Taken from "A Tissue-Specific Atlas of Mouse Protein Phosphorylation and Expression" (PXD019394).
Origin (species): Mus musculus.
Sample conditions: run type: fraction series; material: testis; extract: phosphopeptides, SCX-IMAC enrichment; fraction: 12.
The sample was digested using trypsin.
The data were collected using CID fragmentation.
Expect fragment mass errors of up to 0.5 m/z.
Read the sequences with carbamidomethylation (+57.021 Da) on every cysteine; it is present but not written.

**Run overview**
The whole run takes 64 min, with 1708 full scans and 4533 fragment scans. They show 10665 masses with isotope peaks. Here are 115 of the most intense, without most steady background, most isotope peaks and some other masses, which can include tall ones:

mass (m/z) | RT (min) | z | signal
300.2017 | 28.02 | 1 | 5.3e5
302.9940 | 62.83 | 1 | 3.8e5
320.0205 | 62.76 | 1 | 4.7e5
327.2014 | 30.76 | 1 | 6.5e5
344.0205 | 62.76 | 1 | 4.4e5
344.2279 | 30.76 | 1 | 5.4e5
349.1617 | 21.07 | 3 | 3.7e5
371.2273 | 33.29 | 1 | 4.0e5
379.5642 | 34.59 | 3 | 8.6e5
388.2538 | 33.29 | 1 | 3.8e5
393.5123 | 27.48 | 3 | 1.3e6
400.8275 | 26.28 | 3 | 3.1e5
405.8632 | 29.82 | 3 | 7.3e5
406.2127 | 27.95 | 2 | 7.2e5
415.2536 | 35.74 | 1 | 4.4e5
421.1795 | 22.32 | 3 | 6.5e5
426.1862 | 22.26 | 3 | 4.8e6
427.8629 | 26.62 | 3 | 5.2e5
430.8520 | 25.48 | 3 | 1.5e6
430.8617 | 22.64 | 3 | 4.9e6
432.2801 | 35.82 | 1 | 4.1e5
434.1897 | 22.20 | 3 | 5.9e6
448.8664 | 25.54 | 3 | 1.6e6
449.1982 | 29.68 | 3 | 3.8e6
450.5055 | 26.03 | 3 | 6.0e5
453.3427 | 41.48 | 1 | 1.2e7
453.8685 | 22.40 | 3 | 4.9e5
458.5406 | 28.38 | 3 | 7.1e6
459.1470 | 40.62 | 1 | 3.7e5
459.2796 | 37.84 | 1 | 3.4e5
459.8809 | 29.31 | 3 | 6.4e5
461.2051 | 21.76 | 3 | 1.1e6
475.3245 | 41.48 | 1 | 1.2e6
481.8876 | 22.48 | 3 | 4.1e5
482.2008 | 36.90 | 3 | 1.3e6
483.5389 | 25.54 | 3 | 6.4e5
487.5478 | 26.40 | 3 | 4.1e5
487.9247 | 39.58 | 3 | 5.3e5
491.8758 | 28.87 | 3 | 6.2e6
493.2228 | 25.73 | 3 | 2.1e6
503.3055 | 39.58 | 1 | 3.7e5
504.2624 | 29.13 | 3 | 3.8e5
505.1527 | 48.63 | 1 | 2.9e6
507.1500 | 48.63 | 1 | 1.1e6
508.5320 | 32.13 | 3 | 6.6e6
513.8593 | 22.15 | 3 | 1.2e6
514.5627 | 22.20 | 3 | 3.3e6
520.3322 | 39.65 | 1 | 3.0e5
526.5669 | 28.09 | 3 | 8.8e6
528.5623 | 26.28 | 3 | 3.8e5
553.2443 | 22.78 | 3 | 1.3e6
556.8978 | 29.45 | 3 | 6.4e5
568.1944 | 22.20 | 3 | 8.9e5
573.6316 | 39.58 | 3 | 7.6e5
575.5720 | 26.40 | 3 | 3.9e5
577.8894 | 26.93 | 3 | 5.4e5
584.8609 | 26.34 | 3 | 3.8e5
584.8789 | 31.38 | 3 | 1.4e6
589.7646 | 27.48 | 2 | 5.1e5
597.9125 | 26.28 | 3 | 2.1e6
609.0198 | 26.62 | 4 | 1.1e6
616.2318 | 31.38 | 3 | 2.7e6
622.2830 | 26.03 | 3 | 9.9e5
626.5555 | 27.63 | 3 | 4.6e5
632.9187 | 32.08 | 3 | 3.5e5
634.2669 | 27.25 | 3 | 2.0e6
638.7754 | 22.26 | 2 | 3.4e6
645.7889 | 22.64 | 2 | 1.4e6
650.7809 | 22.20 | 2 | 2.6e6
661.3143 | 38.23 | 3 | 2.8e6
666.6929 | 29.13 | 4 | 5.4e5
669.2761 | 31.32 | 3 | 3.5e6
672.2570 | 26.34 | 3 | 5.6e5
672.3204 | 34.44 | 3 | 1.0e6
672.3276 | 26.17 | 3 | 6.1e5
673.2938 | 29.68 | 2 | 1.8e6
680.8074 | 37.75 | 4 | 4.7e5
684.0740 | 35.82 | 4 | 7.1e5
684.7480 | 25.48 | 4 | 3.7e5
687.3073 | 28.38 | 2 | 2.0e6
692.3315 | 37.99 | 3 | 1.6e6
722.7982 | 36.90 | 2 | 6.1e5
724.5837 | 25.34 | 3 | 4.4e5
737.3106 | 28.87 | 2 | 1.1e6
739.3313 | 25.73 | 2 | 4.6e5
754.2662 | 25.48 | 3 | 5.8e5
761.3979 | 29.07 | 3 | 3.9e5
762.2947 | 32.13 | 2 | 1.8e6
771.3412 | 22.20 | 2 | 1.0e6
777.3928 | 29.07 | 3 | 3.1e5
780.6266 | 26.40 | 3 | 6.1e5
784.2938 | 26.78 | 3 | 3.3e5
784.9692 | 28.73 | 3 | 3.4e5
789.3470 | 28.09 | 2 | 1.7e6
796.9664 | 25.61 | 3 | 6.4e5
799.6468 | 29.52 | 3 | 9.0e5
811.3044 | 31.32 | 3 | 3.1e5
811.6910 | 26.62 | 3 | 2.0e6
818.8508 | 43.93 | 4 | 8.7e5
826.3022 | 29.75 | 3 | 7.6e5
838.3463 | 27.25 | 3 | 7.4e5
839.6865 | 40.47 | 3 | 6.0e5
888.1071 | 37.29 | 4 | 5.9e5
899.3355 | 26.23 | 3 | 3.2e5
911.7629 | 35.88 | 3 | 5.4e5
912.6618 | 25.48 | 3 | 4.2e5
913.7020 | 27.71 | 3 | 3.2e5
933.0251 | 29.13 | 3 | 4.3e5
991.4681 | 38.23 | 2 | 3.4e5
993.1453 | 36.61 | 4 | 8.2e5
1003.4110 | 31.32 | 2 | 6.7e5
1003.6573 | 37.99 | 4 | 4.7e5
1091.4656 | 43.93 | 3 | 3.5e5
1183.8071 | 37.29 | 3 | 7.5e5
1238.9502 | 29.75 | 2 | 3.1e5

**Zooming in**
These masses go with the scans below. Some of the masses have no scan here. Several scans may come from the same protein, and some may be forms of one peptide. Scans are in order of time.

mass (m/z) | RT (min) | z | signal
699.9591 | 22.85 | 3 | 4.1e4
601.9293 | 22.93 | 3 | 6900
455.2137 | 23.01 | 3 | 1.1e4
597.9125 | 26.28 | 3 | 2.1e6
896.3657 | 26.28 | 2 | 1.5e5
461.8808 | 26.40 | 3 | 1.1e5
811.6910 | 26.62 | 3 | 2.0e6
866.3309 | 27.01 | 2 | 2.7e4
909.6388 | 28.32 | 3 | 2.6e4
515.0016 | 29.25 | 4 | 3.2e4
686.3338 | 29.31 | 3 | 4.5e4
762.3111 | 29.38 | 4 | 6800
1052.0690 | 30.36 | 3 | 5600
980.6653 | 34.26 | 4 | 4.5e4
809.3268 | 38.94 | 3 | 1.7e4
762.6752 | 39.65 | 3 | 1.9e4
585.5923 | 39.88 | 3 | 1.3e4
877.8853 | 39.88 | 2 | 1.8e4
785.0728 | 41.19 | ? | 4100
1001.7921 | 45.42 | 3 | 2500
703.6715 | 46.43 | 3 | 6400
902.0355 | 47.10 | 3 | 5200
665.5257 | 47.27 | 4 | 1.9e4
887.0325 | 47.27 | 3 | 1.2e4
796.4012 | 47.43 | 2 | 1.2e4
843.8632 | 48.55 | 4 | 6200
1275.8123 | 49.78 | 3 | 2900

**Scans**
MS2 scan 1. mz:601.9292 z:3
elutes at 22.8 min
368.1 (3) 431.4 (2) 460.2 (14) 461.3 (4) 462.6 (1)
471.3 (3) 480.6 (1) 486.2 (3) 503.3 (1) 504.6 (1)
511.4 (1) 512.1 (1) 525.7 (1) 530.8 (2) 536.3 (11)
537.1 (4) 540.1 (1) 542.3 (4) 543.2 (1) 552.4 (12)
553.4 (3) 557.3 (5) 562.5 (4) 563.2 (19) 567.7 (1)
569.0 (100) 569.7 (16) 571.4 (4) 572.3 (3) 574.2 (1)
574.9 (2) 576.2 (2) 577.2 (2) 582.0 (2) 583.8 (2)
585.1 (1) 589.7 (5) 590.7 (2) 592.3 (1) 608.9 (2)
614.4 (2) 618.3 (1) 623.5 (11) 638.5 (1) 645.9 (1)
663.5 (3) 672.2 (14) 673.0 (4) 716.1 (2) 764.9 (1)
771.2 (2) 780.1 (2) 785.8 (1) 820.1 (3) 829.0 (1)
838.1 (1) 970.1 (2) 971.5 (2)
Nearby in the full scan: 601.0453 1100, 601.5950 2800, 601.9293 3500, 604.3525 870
Fragment assignments: 471.3 [y4] | 368.1 [y6++ +PS(ph)] | 672.2 [y12++] | 460.2 [b4] | 557.3 [b5 +P] | 431.4 [y8-H3PO4++] | 623.5 [y12-H3PO4++ or y11++] | 569.0 [prec-H3PO4+++] | 461.3 [b4 M+1]
Top candidate: RSTDPGTEGS(ph)PS(ph)PVKK isolated at M+1
How sure: 55%
Alternative assignments: RSTDPGT(ph)EGSPS(ph)PVKK isolated at M+1 (20%); RSTDPGT(ph)EGS(ph)PSPVKK isolated at M+1 (5%)
The doubt is over which residue is modified.
Source protein: Zinc finger protein 646 (Zfp646, Q6NV66), if the peptide is right

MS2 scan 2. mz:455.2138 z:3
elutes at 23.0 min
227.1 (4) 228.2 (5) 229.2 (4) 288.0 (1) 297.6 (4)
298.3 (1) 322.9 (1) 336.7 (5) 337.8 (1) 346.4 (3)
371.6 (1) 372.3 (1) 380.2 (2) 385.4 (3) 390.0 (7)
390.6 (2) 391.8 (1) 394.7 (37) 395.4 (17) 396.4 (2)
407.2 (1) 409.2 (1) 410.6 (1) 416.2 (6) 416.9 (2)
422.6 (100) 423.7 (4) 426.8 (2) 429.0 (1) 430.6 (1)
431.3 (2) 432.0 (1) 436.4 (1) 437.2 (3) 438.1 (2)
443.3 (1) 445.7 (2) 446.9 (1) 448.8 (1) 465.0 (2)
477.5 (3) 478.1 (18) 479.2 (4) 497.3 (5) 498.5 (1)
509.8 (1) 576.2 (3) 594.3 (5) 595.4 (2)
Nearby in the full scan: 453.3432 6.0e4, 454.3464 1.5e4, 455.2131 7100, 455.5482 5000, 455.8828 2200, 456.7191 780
Fragment assignments: 497.3 [y4] | 594.3 [y5 +P] | 346.4 [y6++ +P] | 394.7 [y7++ +P] | 576.2 [b4] | 336.7 [b6-H3PO4++] | 478.1 [b4-H3PO4 or y8++] | 422.6 [prec-H3PO4+++] | 498.5 [y4 M+1]
Top candidate: RT(ph)AS(ph)PPPPPKR
How sure: 98%
Source protein: Serine/arginine repetitive matrix protein 1 (Srrm1, Q52KI8)

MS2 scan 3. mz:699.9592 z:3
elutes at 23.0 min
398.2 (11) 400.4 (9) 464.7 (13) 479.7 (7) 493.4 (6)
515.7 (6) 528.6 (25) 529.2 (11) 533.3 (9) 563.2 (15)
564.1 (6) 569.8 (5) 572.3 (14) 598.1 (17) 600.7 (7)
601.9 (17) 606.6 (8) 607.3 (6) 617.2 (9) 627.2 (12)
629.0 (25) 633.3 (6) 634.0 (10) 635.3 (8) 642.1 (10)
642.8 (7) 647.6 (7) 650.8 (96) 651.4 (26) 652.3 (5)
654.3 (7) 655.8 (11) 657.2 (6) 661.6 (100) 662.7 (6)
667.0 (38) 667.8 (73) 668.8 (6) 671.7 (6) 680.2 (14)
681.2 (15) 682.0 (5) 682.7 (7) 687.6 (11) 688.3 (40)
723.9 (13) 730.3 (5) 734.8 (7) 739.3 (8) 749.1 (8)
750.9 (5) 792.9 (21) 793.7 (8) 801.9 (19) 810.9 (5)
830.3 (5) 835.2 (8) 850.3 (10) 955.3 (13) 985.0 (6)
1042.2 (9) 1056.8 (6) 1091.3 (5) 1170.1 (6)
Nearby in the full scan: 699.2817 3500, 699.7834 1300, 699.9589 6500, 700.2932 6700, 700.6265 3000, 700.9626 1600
Fragment assignments: 398.2 [y4] | 739.3 [y7 +SSS(ph)] | 955.3 [y9 +SE] | 400.4 [b7++] | 464.7 [b8++ +E] | 493.4 [b9++ +G] | 528.6 [b10++ +A] | 572.3 [b11++ +S] | 680.2 [b13++ +SE] | 723.9 [b14++ +S] | 651.4 [b19+++] | 533.3 [b5-H3PO4] | 830.3 [b8-H3PO4] | 479.7 [b10-H3PO4++] | 563.2 [b11-H2O++] | 801.9 [b16-H3PO4++] | 850.3 [b17-H3PO4++ or y8-H2O] | 667.8 [prec-H3PO4+++]
Top candidate: VRAHS(ph)PAEGASSESSS(ph)PGPK
How sure: 85%
Alternative assignments: VRAHS(ph)PAEGASSESS(ph)SPGPK (10%)
The doubt is over which residue is modified.
Source protein: Folliculin (Flcn, Q8QZS3)

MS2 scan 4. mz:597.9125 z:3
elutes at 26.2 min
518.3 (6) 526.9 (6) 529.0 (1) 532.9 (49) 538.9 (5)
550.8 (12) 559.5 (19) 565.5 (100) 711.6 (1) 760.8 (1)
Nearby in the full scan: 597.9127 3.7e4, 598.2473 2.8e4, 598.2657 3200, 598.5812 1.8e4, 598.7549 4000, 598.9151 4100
Fragment assignments: 565.5 [prec-H3PO4+++]
Top candidate: GPREES(ph)TS(ph)CTRVPR
How sure: 25%
Alternative assignments: GPREESTS(ph)CT(ph)RVPR (20%); GPREES(ph)TSCT(ph)RVPR (15%); GPREES(ph)T(ph)SCTRVPR (10%)
The doubt is over which residue is modified.
Source protein: Melanoma-associated antigen B4 (Mageb4, A2A9R3), if the peptide is right

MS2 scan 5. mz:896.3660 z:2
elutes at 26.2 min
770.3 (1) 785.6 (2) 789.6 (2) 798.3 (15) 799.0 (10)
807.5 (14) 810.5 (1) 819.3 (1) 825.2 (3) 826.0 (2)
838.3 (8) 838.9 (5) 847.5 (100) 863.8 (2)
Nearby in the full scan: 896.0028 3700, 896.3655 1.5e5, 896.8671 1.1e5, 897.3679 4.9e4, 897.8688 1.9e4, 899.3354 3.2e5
Fragment assignments: 847.5 [prec-H3PO4++]
Top candidate: GPREES(ph)TS(ph)CTRVPR
How sure: 20%
Alternative assignments: GPREESTS(ph)CT(ph)RVPR (10%); GPREES(ph)TSCT(ph)RVPR (10%); GPREEST(ph)S(ph)CTRVPR (10%)
The doubt is over which residue is modified.
Source protein: Melanoma-associated antigen B4 (Mageb4, A2A9R3), if the peptide is right

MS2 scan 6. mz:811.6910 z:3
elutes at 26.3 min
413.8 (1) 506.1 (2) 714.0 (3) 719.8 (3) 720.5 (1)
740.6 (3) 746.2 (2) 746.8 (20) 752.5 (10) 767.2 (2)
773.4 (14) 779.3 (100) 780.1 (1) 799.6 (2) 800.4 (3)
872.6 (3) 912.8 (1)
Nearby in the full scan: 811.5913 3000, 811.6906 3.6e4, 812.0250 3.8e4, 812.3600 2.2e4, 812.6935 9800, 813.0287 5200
Fragment assignments: 800.4 [y13++] | 779.3 [prec-H3PO4+++]
Top candidate: RGASAS(ph)PQGRQS(ph)PS(ph)PSTRPIR
How sure: 20%
Alternative assignments: RGAS(ph)AS(ph)PQGRQS(ph)PSPSTRPIR (10%); RGAS(ph)AS(ph)PQGRQSPS(ph)PSTRPIR (10%); RGAS(ph)ASPQGRQS(ph)PS(ph)PSTRPIR (5%)
The doubt is over which residue is modified.
Source protein: Serine/arginine repetitive matrix protein 1 (Srrm1, Q52KI8), if the peptide is right

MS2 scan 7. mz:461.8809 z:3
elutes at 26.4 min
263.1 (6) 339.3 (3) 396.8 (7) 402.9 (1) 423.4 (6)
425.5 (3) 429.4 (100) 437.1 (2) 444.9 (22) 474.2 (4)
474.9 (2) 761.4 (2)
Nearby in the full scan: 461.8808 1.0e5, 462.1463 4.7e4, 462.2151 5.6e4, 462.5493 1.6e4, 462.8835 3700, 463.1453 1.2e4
Fragment assignments: 263.1 [y4++] | 474.2 [y8++] | 437.1 [b3 +RLS(ph)] | 339.3 [b3-H3PO4] | 761.4 [b7-H3PO4] | 429.4 [prec-H3PO4+++]
Top candidate: RLS(ph)PSAS(ph)PPRR
How sure: 70%
Alternative assignments: RLS(ph)PS(ph)ASPPRR (20%)
The doubt is over which residue is modified.
Source protein: Serine/arginine repetitive matrix protein 1 (Srrm1, Q52KI8)

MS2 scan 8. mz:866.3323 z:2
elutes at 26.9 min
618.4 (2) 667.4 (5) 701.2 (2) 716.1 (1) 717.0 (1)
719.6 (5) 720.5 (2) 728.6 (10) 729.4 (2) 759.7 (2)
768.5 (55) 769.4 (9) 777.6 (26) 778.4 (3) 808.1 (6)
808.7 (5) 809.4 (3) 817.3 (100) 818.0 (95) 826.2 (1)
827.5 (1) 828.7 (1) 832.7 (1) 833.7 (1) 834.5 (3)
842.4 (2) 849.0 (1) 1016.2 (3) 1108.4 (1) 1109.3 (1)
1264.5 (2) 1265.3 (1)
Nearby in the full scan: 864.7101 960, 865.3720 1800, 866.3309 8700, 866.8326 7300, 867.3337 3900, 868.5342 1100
Fragment assignments: 618.4 [y5] | 667.4 [y10-H3PO4++] | 1016.2 [b7-H3PO4] | 817.3 [prec-H3PO4++]
Top candidate: YHS(ph)RS(ph)RS(ph)PQAFR
How sure: 65%
Alternative assignments: Y(ph)HSRS(ph)RS(ph)PQAFR (10%)
The doubt is over which residue is modified.
Source protein: E3 ubiquitin-protein ligase RBBP6 (Rbbp6, P97868), if the peptide is right

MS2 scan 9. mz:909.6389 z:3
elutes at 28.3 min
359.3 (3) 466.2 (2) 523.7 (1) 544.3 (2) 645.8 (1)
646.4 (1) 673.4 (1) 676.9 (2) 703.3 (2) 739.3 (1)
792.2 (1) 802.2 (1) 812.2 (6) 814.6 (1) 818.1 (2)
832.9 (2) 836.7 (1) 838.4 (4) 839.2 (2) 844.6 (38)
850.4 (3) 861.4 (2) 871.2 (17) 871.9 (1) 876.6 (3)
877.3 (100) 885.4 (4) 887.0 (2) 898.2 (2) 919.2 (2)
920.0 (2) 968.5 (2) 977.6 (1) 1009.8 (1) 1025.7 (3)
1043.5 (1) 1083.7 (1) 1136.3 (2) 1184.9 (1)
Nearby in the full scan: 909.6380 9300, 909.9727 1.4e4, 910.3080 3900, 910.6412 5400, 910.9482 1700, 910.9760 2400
Fragment assignments: 359.3 [y3 +PSR] | 466.2 [y8++] | 703.3 [y12++] | 887.0 [y15++ +S(ph)EA] | 1025.7 [y17++ +DY] | 877.3 [prec-H3PO4+++]
Top candidate: GRS(ph)T(ph)DDYS(ph)EADEDDEEEGKPSR
How sure: 80%
Alternative assignments: GRS(ph)T(ph)DDY(ph)SEADEDDEEEGKPSR (10%)
The doubt is over which residue is modified.
Source protein: Remodeling and spacing factor 1 (Rsf1, E9PWW9)

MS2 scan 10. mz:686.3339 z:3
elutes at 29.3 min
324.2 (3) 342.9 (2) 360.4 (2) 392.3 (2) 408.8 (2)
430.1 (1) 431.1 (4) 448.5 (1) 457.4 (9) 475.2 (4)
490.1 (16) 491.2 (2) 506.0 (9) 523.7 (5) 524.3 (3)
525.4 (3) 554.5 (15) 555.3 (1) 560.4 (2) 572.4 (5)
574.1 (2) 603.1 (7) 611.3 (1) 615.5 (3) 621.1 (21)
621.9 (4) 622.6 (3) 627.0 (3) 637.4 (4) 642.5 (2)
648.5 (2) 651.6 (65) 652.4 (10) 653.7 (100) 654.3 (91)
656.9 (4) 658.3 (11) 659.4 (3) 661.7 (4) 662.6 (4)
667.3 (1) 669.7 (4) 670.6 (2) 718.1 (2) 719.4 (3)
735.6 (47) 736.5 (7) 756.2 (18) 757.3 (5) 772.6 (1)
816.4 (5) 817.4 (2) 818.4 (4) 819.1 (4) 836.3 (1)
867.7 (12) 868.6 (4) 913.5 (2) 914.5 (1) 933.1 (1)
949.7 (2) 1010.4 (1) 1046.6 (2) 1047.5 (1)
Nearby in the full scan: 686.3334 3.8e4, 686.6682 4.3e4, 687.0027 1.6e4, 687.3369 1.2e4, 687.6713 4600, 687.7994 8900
Fragment assignments: 719.4 [y6] | 816.4 [y7 +P] | 457.4 [y8++ +P] | 506.0 [y9++ +P] | 554.5 [y10++ +P] | 603.1 [y11++ +P] | 651.6 [y12++ +P] | 735.6 [y14++ +PA] | 867.7 [y16++ +PS(ph)] | 324.2 [b2 +RS(ph)] | 756.2 [b6] | 490.1 [b4-H3PO4] | 658.3 [b6-H3PO4] | 475.2 [b9-H3PO4++] | 1046.6 [b10-H3PO4] | 523.7 [b10-H3PO4++] | 572.4 [b11-H3PO4++] | 621.1 [b12-H3PO4++ or b11++] | 653.7 [prec-H3PO4+++] | 491.2 [b4-H3PO4 M+1] | 659.4 [b6-H3PO4 M+1] | 757.3 [b6 M+1] | 817.4 [y7 M+1]
Top candidate: RS(ph)PS(ph)PAPPPPPPPPPPRR
How sure: 99%
Source protein: Serine/arginine repetitive matrix protein 1 (Srrm1, Q52KI8)

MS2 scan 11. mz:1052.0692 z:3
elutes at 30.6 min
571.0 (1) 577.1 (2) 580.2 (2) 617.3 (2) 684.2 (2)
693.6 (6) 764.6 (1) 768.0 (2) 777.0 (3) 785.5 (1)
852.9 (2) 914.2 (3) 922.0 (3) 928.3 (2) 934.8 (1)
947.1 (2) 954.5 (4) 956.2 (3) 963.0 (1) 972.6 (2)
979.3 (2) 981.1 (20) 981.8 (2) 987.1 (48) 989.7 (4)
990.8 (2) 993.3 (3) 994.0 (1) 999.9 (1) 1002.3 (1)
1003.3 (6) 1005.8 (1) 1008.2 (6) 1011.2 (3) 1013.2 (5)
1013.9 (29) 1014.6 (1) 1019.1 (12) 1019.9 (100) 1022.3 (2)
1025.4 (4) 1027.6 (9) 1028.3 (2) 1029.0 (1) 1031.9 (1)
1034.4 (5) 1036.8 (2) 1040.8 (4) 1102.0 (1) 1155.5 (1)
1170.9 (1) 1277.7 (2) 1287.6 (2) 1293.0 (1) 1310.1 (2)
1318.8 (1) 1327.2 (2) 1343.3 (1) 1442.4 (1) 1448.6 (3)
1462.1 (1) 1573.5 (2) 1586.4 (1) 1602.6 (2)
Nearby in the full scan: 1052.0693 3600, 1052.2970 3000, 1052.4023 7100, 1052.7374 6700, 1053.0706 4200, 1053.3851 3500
Fragment assignments: 693.6 [y12++] | 777.0 [y13++ +S(ph)] | 1013.9 [y28+++] | 922.0 [y17-H3PO4++] | 1034.4 [b21-H3PO4++]
Top candidate: NKGTS(ph)DSSSGNVSEGDS(ph)PPDSQEDTFHGR
How sure: 25%
Alternative assignments: NKGTSDS(ph)SSGNVSEGDS(ph)PPDSQEDTFHGR (15%); NKGTSDSS(ph)SGNVSEGDS(ph)PPDSQEDTFHGR (10%); NKGT(ph)SDSSSGNVSEGDS(ph)PPDSQEDTFHGR (10%)
The doubt is over which residue is modified.
Source protein: PHD finger protein 10 (Phf10, Q9D8M7), if the peptide is right

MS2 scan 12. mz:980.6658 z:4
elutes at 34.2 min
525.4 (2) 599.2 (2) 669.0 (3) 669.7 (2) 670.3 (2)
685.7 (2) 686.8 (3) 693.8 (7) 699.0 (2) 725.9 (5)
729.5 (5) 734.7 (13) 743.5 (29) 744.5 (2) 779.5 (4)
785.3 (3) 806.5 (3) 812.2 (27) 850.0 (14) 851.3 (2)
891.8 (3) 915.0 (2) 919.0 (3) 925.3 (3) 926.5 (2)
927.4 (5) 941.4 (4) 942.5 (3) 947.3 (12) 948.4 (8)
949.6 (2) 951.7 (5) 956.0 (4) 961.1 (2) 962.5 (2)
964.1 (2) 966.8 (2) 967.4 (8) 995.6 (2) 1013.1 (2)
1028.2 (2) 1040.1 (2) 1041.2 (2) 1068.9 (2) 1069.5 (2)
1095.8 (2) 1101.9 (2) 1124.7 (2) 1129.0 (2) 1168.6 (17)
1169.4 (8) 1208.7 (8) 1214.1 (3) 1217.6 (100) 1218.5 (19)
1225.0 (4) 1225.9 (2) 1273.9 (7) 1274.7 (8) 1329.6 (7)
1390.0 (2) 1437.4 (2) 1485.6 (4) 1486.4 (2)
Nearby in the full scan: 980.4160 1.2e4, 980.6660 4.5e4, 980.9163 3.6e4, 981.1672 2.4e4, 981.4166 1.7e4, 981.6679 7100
Fragment assignments: 919.0 [y15++] | 1217.6 [y21++] | 812.2 [y21+++] | 1273.9 [y22++ +L] | 850.0 [y22+++] | 670.3 [b7] | 785.3 [b8 +D] | 686.8 [b13++] | 1485.6 [b14 +L] | 743.5 [b14++] | 1214.1 [b23++] | 1168.6 [y21-H3PO4++] | 1225.0 [y22-H3PO4++] | 1486.4 [b14 M+1]
Top candidate: GKQADVADQQTTELPAENGETENQS(ph)PAS(ph)EEEKEAK isolated at M+1
How sure: 60%
Alternative assignments: GKQADVADQQTTELPAENGET(ph)ENQS(ph)PASEEEKEAK isolated at M+1 (25%)
The doubt is over which residue is modified.
Source protein: Non-histone chromosomal protein HMG-14 (Hmgn1, P18608)

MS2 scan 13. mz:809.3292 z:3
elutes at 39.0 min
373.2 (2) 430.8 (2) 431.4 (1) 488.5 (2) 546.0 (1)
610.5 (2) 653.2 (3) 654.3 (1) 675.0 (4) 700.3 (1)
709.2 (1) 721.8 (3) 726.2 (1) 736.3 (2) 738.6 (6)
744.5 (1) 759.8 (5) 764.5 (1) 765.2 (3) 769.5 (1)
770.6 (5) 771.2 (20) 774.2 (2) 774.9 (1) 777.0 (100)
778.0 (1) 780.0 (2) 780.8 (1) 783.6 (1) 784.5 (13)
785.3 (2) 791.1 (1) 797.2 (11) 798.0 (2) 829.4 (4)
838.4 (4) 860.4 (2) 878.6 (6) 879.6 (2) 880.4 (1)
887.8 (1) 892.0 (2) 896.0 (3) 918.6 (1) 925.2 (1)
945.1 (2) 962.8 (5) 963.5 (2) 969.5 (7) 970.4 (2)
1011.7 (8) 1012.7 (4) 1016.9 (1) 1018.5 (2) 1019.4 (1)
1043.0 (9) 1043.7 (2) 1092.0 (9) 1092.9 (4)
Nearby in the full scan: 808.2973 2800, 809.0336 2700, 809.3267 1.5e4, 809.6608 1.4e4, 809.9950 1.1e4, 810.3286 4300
Fragment assignments: 430.8 [y7++] | 610.5 [y10++ +EDD] | 945.1 [y15++] | 1092.0 [y17++ +FF] | 771.2 [y18+++ +K] | 653.2 [b5] | 838.4 [y14-H3PO4++] | 896.0 [y15-H3PO4++] | 969.5 [y16-H3PO4++] | 1043.0 [y17-H3PO4++] | 777.0 [prec-H3PO4+++] | 654.3 [b5 M+1]
Top candidate: DKFFDEEES(ph)EDDDRDVVTR
How sure: 99%
Source protein: Outer dynein arm-docking complex subunit 3 (ODAD3, Q8BSN3)

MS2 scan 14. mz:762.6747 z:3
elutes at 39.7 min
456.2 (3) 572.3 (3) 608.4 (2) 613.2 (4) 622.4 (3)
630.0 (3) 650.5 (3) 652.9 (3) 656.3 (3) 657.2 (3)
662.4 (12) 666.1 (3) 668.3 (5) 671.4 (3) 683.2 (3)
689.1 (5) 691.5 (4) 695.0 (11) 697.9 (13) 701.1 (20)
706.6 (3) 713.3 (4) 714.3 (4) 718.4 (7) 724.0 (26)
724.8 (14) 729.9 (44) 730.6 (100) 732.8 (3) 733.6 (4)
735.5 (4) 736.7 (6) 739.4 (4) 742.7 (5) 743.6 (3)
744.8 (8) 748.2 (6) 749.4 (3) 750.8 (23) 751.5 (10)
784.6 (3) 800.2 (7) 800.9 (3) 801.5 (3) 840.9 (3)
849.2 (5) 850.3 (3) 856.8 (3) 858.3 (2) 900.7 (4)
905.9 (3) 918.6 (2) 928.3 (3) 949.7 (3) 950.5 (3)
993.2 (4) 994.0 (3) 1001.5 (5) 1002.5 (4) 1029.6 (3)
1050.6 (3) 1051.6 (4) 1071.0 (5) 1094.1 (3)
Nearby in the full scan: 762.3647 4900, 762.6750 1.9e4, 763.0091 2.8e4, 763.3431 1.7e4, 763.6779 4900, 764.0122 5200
Fragment assignments: 572.3 [y4] | 701.1 [y5 +E] | 1029.6 [y8 +TQV] | 662.4 [y16+++] | 695.0 [b13-H3PO4++] | 744.8 [b14-H3PO4++] | 724.0 [y18-H2O+++ or y18-NH3+++]
Top candidate: VSDSSLS(ph)PEKFTQVECQHK
How sure: 98%
Source protein: Telomere-associated protein RIF1 (Rif1, Q6PR54)

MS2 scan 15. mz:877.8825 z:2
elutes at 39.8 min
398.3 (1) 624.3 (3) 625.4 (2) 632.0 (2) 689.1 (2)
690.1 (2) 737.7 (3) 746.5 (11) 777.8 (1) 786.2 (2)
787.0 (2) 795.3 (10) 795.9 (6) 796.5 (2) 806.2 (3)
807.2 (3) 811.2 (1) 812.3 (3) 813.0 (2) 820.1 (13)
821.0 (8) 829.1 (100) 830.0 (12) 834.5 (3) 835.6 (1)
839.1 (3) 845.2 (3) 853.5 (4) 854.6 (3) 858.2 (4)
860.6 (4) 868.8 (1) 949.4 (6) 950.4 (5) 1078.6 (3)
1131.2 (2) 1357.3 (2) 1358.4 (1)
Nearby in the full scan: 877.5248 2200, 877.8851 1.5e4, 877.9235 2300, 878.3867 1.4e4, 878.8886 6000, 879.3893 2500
Fragment assignments: 806.2 [y6] | 1357.3 [y11] | 624.3 [b5] | 834.5 [b7 +PL] | 949.4 [b8 +D] | 1078.6 [b9 +E] | 737.7 [b12++ +S(ph)DN] | 795.3 [b13++ +D] | 812.3 [y13-H2O++] | 746.5 [b13-H3PO4++] | 829.1 [prec-H3PO4++] | 625.4 [b5 M+1] | 835.6 [b7 M+1] | 1358.4 [y11 M+1]
Top candidate: IRKPEPLDES(ph)DNDF
How sure: 99%
Source protein: Clusterin-associated protein 1 (Cluap1, Q8R3P7)

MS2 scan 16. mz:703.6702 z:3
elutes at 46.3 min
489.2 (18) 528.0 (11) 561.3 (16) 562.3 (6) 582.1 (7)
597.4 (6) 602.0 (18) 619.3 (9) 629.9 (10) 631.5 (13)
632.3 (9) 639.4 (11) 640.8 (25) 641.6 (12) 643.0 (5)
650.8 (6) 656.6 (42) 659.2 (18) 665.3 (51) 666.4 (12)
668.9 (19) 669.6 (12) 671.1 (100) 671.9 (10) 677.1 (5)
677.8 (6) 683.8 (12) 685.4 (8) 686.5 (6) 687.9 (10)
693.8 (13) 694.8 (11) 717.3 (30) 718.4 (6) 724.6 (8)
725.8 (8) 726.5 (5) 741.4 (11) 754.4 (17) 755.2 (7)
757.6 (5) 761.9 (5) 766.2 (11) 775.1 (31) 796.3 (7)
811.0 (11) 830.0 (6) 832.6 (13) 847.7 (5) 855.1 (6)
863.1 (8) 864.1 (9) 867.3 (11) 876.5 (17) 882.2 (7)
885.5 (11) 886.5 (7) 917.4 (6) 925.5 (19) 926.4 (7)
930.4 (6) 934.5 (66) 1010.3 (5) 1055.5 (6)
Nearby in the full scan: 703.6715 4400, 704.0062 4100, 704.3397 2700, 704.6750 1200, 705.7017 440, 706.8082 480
Fragment assignments: 489.2 [y5] | 717.3 [y7 +DL] | 917.4 [y9 +SL] | 775.1 [y14++] | 832.6 [y15++ +D] | 934.5 [y17++ +GF] | 561.3 [b5] | 1055.5 [b9] | 754.4 [b13++] | 811.0 [b14++ +L] | 725.8 [y14-H3PO4++] | 885.5 [y17-H3PO4++] | 687.9 [b12-H2O++] | 761.9 [b14-H3PO4++] | 528.0 [y10++ or b9++] | 671.1 [prec-H3PO4+++] | 562.3 [b5 M+1] | 718.4 [y7 M+1]
Top candidate: LKGFDTS(ph)PEHSLDLGISGR
How sure: 90%
Alternative assignments: LKGFDT(ph)SPEHSLDLGISGR (10%)
The doubt is over which residue is modified.
Source protein: E1A-binding protein p400 (Ep400, Q8CHI8)

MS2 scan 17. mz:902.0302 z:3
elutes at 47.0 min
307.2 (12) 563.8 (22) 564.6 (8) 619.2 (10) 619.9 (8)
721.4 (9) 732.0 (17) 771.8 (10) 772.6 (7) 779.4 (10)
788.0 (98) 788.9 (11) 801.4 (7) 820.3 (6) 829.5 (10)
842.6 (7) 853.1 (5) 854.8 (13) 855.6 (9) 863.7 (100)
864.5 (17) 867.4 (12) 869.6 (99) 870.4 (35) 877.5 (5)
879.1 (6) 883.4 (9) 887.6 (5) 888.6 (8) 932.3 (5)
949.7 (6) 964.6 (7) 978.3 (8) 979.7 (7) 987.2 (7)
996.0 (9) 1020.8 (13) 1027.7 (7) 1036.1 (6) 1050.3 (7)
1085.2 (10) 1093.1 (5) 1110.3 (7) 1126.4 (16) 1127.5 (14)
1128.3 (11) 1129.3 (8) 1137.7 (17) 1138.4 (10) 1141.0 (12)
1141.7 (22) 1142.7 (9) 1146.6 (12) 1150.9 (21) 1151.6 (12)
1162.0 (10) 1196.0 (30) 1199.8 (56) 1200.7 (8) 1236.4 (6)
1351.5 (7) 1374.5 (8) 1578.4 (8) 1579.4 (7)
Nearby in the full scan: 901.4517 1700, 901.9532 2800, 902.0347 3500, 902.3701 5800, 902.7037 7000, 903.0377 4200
Fragment assignments: 307.2 [y2 +CK] | 801.4 [y6] | 1126.4 [y9 +PEV] | 563.8 [y9++] | 721.4 [y11++ +WE] | 771.8 [y12++ +T] | 932.3 [b7] | 1578.4 [b12] | 1020.8 [b16++] | 1199.8 [b19++ +LED] | 883.4 [y7-NH3] | 820.3 [y13-H2O++] | 1146.6 [y19-H3PO4++] | 1351.5 [b11-H3PO4] | 1093.1 [b18-H3PO4++] | 1150.9 [b19-H3PO4++] | 619.2 [b5-NH3 or y10-H2O++] | 829.5 [y13++ or b13-H2O++] | 869.6 [prec-H3PO4+++] | 1579.4 [b12 M+1]
Top candidate: WKGYTS(ph)EDDTWEPEVHLEDCK
How sure: 65%
Alternative assignments: WKGYT(ph)SEDDTWEPEVHLEDCK (25%); WKGYTSEDDT(ph)WEPEVHLEDCK (5%)
The doubt is over which residue is modified.
Source protein: M-phase phosphoprotein 8 (Mphosph8, Q3TYA6)

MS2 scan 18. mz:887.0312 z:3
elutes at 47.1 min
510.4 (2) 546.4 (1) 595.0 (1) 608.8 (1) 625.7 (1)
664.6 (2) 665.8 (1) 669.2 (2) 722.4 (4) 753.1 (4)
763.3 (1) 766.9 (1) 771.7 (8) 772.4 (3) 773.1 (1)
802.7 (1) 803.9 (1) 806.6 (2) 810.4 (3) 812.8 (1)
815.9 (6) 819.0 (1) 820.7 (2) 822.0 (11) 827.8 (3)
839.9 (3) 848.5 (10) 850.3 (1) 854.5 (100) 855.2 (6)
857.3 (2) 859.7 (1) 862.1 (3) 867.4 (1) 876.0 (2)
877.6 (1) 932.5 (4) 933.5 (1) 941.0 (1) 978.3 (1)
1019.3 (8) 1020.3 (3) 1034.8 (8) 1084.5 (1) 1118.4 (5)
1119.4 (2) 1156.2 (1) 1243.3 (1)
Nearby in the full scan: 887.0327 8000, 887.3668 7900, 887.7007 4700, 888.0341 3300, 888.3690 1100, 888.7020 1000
Fragment assignments: 932.5 [y7] | 1019.3 [y8 +S] | 1118.4 [y9 +V] | 753.1 [y12++ +LCL] | 810.4 [y13++ +D] | 1034.8 [y17++] | 820.7 [b13++] | 722.4 [b12-H3PO4++] | 855.2 [b14-H2O++] | 854.5 [prec-H3PO4+++] | 933.5 [y7 M+1] | 1020.3 [y8 M+1]
Top candidate: RS(ph)TS(ph)PHDVDLCLVSPCEFSHR
How sure: 70%
Alternative assignments: RST(ph)S(ph)PHDVDLCLVSPCEFSHR (20%); RS(ph)T(ph)SPHDVDLCLVSPCEFSHR (10%)
The doubt is over which residue is modified.
Source protein: Microtubule-associated protein 1S (Map1s, Q8C052)

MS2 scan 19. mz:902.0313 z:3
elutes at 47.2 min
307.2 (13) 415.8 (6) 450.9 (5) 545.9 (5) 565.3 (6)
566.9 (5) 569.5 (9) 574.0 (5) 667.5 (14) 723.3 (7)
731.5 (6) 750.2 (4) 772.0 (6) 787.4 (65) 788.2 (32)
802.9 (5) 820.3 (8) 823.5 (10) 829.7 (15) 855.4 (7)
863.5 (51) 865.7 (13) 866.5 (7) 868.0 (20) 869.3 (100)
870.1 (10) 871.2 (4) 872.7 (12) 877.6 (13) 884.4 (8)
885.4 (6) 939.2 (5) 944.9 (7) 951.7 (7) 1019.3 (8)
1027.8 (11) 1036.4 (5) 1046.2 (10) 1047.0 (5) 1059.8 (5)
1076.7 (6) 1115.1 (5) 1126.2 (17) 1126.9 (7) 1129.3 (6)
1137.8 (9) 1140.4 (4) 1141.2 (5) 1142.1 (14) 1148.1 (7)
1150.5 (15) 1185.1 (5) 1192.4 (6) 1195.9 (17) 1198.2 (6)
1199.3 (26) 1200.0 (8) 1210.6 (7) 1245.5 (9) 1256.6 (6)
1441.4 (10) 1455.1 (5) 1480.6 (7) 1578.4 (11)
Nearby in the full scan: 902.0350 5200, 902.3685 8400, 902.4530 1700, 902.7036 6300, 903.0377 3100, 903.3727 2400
Fragment assignments: 307.2 [y2 +CK] | 1126.2 [y9] | 1441.4 [y11 +WE] | 1195.9 [y19++] | 1578.4 [b12] | 1142.1 [b18++] | 1199.3 [b19++ +D] | 820.3 [y13-H2O++] | 1036.4 [y17-H3PO4++] | 1210.6 [y20-H3PO4++] | 1480.6 [b12-H3PO4] | 1150.5 [b19-H3PO4++] | 1019.3 [a8] | 869.3 [prec-H3PO4+++]
Top candidate: WKGYTS(ph)EDDTWEPEVHLEDCK
How sure: 40%
Alternative assignments: WKGYTSEDDT(ph)WEPEVHLEDCK (30%); WKGYT(ph)SEDDTWEPEVHLEDCK (25%)
The doubt is over which residue is modified.
Source protein: M-phase phosphoprotein 8 (Mphosph8, Q3TYA6)

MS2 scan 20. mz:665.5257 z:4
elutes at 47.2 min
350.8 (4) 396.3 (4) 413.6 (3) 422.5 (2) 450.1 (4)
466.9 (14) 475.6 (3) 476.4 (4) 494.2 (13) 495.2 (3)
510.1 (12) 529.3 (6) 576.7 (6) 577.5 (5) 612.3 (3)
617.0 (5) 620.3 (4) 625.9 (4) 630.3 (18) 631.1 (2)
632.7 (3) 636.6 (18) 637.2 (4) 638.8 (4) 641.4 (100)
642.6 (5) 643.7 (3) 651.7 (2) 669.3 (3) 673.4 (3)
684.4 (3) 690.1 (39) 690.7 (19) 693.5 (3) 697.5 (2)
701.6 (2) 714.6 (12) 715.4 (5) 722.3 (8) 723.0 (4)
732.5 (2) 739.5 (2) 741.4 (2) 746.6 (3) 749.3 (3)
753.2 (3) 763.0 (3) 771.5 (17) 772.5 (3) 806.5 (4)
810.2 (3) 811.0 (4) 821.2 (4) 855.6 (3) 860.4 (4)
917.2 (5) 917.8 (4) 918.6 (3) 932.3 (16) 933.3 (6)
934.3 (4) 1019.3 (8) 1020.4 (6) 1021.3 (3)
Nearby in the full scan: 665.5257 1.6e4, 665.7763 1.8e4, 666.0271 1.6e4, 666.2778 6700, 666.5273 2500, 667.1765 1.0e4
Fragment assignments: 932.3 [y7] | 466.9 [y7++] | 1019.3 [y8 +S] | 510.1 [y8++] | 690.1 [y17+++] | 714.6 [b11++] | 771.5 [b12++ +L] | 494.2 [b4-H3PO4] | 722.3 [b12-H3PO4++] | 641.4 [prec-H3PO4++++] | 495.2 [b4-H3PO4 M+1] | 933.3 [y7 M+1] | 1020.4 [y8 M+1]
Top candidate: RS(ph)TS(ph)PHDVDLCLVSPCEFSHR
How sure: 55%
Alternative assignments: RST(ph)S(ph)PHDVDLCLVSPCEFSHR (25%); RS(ph)T(ph)SPHDVDLCLVSPCEFSHR (10%)
The doubt is over which residue is modified.
Source protein: Microtubule-associated protein 1S (Map1s, Q8C052)

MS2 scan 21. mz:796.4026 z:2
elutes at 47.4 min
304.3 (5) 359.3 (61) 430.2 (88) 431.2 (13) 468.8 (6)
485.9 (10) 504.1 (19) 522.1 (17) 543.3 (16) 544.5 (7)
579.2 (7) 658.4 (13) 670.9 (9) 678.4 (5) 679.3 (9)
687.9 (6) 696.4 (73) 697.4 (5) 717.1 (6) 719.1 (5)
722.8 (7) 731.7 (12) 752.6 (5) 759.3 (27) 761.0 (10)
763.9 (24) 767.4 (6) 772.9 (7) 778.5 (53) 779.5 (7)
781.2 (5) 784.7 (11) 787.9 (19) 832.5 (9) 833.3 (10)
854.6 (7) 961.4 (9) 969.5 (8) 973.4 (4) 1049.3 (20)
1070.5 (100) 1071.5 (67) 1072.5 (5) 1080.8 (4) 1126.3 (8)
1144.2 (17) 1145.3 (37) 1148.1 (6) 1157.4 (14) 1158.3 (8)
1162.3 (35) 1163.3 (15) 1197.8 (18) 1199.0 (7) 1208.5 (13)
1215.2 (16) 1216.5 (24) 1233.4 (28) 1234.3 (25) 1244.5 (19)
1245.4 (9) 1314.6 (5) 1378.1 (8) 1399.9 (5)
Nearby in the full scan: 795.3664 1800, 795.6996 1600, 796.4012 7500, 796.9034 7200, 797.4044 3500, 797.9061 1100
Fragment assignments: 359.3 [y3 +PSR] | 430.2 [y4 +A] | 543.3 [y5 +I] | 658.4 [y6 +D] | 759.3 [y7 +T] | 973.4 [y9 +DV] | 1070.5 [y10 +P] | 1157.4 [y11 +S] | 579.2 [y11++] | 1244.5 [y12 +S] | 696.4 [y13++ +F] | 522.1 [b5] | 833.3 [b8 +PDV] | 1049.3 [b10 +TD] | 1162.3 [b11 +I] | 1233.4 [b12 +A] | 504.1 [b5-H2O] | 431.2 [y4 M+1] | 544.5 [y5 M+1] | 1071.5 [y10 M+1] | 1158.3 [y11 M+1] | 1163.3 [b11 M+1] | 1234.3 [b12 M+1] | 1245.4 [y12 M+1]
Top candidate: SIFSSPDVTDIAPSR
How sure: 99%
Source protein: DNA repair protein XRCC4 (Xrcc4, Q924T3)

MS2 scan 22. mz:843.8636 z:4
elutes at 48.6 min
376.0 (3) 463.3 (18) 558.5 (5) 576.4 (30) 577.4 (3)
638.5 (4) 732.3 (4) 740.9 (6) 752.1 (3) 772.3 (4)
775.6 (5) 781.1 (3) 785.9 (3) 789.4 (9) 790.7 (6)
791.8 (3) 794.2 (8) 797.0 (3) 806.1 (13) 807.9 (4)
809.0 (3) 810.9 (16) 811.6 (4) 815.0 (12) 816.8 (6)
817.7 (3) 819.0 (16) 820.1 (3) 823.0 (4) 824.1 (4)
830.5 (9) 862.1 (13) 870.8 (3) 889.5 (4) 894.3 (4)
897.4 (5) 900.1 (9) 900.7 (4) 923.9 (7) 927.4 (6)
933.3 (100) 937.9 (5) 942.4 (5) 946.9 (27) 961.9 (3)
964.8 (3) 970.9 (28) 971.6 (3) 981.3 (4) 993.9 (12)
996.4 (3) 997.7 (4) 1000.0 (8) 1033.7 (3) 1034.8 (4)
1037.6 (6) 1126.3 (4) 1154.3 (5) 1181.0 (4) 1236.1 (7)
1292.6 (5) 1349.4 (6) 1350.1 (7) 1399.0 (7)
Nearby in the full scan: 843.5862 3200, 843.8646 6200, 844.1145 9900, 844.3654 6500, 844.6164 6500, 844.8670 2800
Fragment assignments: 463.3 [y4] | 576.4 [y5 +L] | 789.4 [y7 +NV] | 1236.1 [b21++] | 1292.6 [b22++ +L] | 862.1 [b22+++] | 900.1 [b23+++ +N] | 933.3 [b24+++ +V] | 970.9 [b25+++ +L] | 1000.0 [b26+++ +S] | 1181.0 [y21-H3PO4++] | 993.9 [b26-H2O+++] | 946.9 [b16++ or b17-H3PO4++] | 577.4 [y5 M+1]
Top candidate: KKPSTDEQTS(ph)S(ph)AEEDVPTCGYLNVLSNSR
How sure: 25%
Alternative assignments: KKPSTDEQT(ph)SS(ph)AEEDVPTCGYLNVLSNSR (15%); KKPSTDEQT(ph)S(ph)SAEEDVPTCGYLNVLSNSR (10%); KKPS(ph)TDEQTSS(ph)AEEDVPTCGYLNVLSNSR (10%)
The doubt is over which residue is modified.
Source protein: Actin filament-associated protein 1 (Afap1, Q80YS6), if the peptide is right

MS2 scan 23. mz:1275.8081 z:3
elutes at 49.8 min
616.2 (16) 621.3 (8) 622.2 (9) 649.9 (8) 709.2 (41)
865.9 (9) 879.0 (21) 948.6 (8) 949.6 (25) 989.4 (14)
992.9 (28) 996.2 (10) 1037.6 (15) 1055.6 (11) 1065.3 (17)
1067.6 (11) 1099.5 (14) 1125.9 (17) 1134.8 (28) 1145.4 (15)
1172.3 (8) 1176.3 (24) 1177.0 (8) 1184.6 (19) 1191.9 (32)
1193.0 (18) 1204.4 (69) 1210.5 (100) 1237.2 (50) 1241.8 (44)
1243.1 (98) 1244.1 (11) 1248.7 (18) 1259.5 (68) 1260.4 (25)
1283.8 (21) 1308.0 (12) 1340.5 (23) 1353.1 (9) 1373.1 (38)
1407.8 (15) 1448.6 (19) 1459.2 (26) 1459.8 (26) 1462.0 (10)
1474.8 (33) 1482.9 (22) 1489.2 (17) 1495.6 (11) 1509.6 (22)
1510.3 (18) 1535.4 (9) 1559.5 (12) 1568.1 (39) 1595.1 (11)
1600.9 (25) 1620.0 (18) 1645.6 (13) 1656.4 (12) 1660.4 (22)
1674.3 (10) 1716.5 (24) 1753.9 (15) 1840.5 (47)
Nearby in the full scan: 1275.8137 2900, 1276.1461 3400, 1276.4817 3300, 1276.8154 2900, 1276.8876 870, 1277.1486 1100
Fragment assignments: 622.2 [y6] | 709.2 [y7 +S] | 1145.4 [y11] | 1259.5 [y12 +N] | 1459.8 [y14 +SI] | 1645.6 [y16 +DA] | 1065.3 [b8] | 1283.8 [b21++] | 1509.6 [b25++] | 1559.5 [b26++ +V] | 1660.4 [b28++ +SD] | 621.3 [y12-H2O++] | 1595.1 [y29-H3PO4++] | 1099.5 [b18-H3PO4++] | 1134.8 [b19-H3PO4++] | 1510.3 [b26-H3PO4++] | 1243.1 [prec-H3PO4+++] | 1260.4 [y12 M+1]
Top candidate: KRSS(ph)S(ph)EDDDLDVES(ph)DFDDASINSYSVSDGSTSR
How sure: 20%
Alternative assignments: KRS(ph)SS(ph)EDDDLDVES(ph)DFDDASINSYSVSDGSTSR (20%); KRS(ph)S(ph)S(ph)EDDDLDVESDFDDASINSYSVSDGSTSR (20%); KRS(ph)S(ph)SEDDDLDVES(ph)DFDDASINSYSVSDGSTSR (20%)
The doubt is over which residue is modified.
Source protein: Chromodomain-helicase-DNA-binding protein 4 (Chd4, Q6PDQ2), if the peptide is right

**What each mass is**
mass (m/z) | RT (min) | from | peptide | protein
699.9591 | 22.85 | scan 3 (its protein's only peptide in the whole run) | VRAHS(ph)PAEGASSESSS(ph)PGPK (site uncertain) | Flcn (rests on one peptide)
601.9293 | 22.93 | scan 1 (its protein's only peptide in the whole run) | RSTDPGTEGS(ph)PS(ph)PVKK isolated at M+1 (uncertain) | Zfp646, if the peptide is right (rests on one peptide)
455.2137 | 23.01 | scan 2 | RT(ph)AS(ph)PPPPPKR | Srrm1
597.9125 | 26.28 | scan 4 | GPREES(ph)TS(ph)CTRVPR (only a guess) | Mageb4, if the peptide is right
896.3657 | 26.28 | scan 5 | GPREES(ph)TS(ph)CTRVPR (only a guess) | Mageb4, if the peptide is right
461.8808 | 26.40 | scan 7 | RLS(ph)PSAS(ph)PPRR (site uncertain) | Srrm1
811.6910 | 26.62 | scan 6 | RGASAS(ph)PQGRQS(ph)PS(ph)PSTRPIR (only a guess) | Srrm1, if the peptide is right
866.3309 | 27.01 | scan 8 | YHS(ph)RS(ph)RS(ph)PQAFR (uncertain) | Rbbp6, if the peptide is right
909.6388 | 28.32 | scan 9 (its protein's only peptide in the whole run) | GRS(ph)T(ph)DDYS(ph)EADEDDEEEGKPSR (site uncertain) | Rsf1 (rests on one peptide)
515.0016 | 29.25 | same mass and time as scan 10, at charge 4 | RS(ph)PS(ph)PAPPPPPPPPPPRR | Srrm1
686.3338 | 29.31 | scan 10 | RS(ph)PS(ph)PAPPPPPPPPPPRR | Srrm1
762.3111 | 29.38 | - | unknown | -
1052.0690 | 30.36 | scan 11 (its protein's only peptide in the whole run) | NKGTS(ph)DSSSGNVSEGDS(ph)PPDSQEDTFHGR (only a guess) | Phf10, if the peptide is right (rests on one peptide)
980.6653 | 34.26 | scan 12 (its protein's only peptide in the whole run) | GKQADVADQQTTELPAENGETENQS(ph)PAS(ph)EEEKEAK isolated at M+1 (site uncertain) | Hmgn1 (rests on one peptide)
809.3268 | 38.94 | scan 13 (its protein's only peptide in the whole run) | DKFFDEEES(ph)EDDDRDVVTR | ODAD3 (rests on one peptide)
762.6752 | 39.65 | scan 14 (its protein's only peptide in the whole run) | VSDSSLS(ph)PEKFTQVECQHK | Rif1 (rests on one peptide)
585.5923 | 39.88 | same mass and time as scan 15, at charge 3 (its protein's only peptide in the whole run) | IRKPEPLDES(ph)DNDF | Cluap1 (rests on one peptide)
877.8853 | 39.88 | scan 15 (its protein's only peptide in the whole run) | IRKPEPLDES(ph)DNDF | Cluap1 (rests on one peptide)
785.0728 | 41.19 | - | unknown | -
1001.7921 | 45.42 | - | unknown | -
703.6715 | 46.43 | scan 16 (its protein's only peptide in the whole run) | LKGFDTS(ph)PEHSLDLGISGR (site uncertain) | Ep400 (rests on one peptide)
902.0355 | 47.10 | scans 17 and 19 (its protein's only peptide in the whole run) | WKGYTS(ph)EDDTWEPEVHLEDCK (site uncertain) | Mphosph8 (rests on one peptide)
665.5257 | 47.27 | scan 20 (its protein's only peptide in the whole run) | RS(ph)TS(ph)PHDVDLCLVSPCEFSHR (site uncertain) | Map1s (rests on one peptide)
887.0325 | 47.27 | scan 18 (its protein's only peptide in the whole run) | RS(ph)TS(ph)PHDVDLCLVSPCEFSHR (site uncertain) | Map1s (rests on one peptide)
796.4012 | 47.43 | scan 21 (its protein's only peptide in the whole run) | SIFSSPDVTDIAPSR | Xrcc4 (rests on one peptide)
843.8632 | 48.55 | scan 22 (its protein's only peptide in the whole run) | KKPSTDEQTS(ph)S(ph)AEEDVPTCGYLNVLSNSR (only a guess) | Afap1, if the peptide is right (rests on one peptide)
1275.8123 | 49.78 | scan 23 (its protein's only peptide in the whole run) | KRSS(ph)S(ph)EDDDLDVES(ph)DFDDASINSYSVSDGSTSR (only a guess) | Chd4, if the peptide is right (rests on one peptide)

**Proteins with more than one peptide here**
- Scans 2, 7 and 10: 3 peptides of Serine/arginine repetitive matrix protein 1 (Srrm1, Q52KI8). These scans cover residues 385-395, 571-588 and 632-642 of its 946 residues. Scan 6 may belong here too.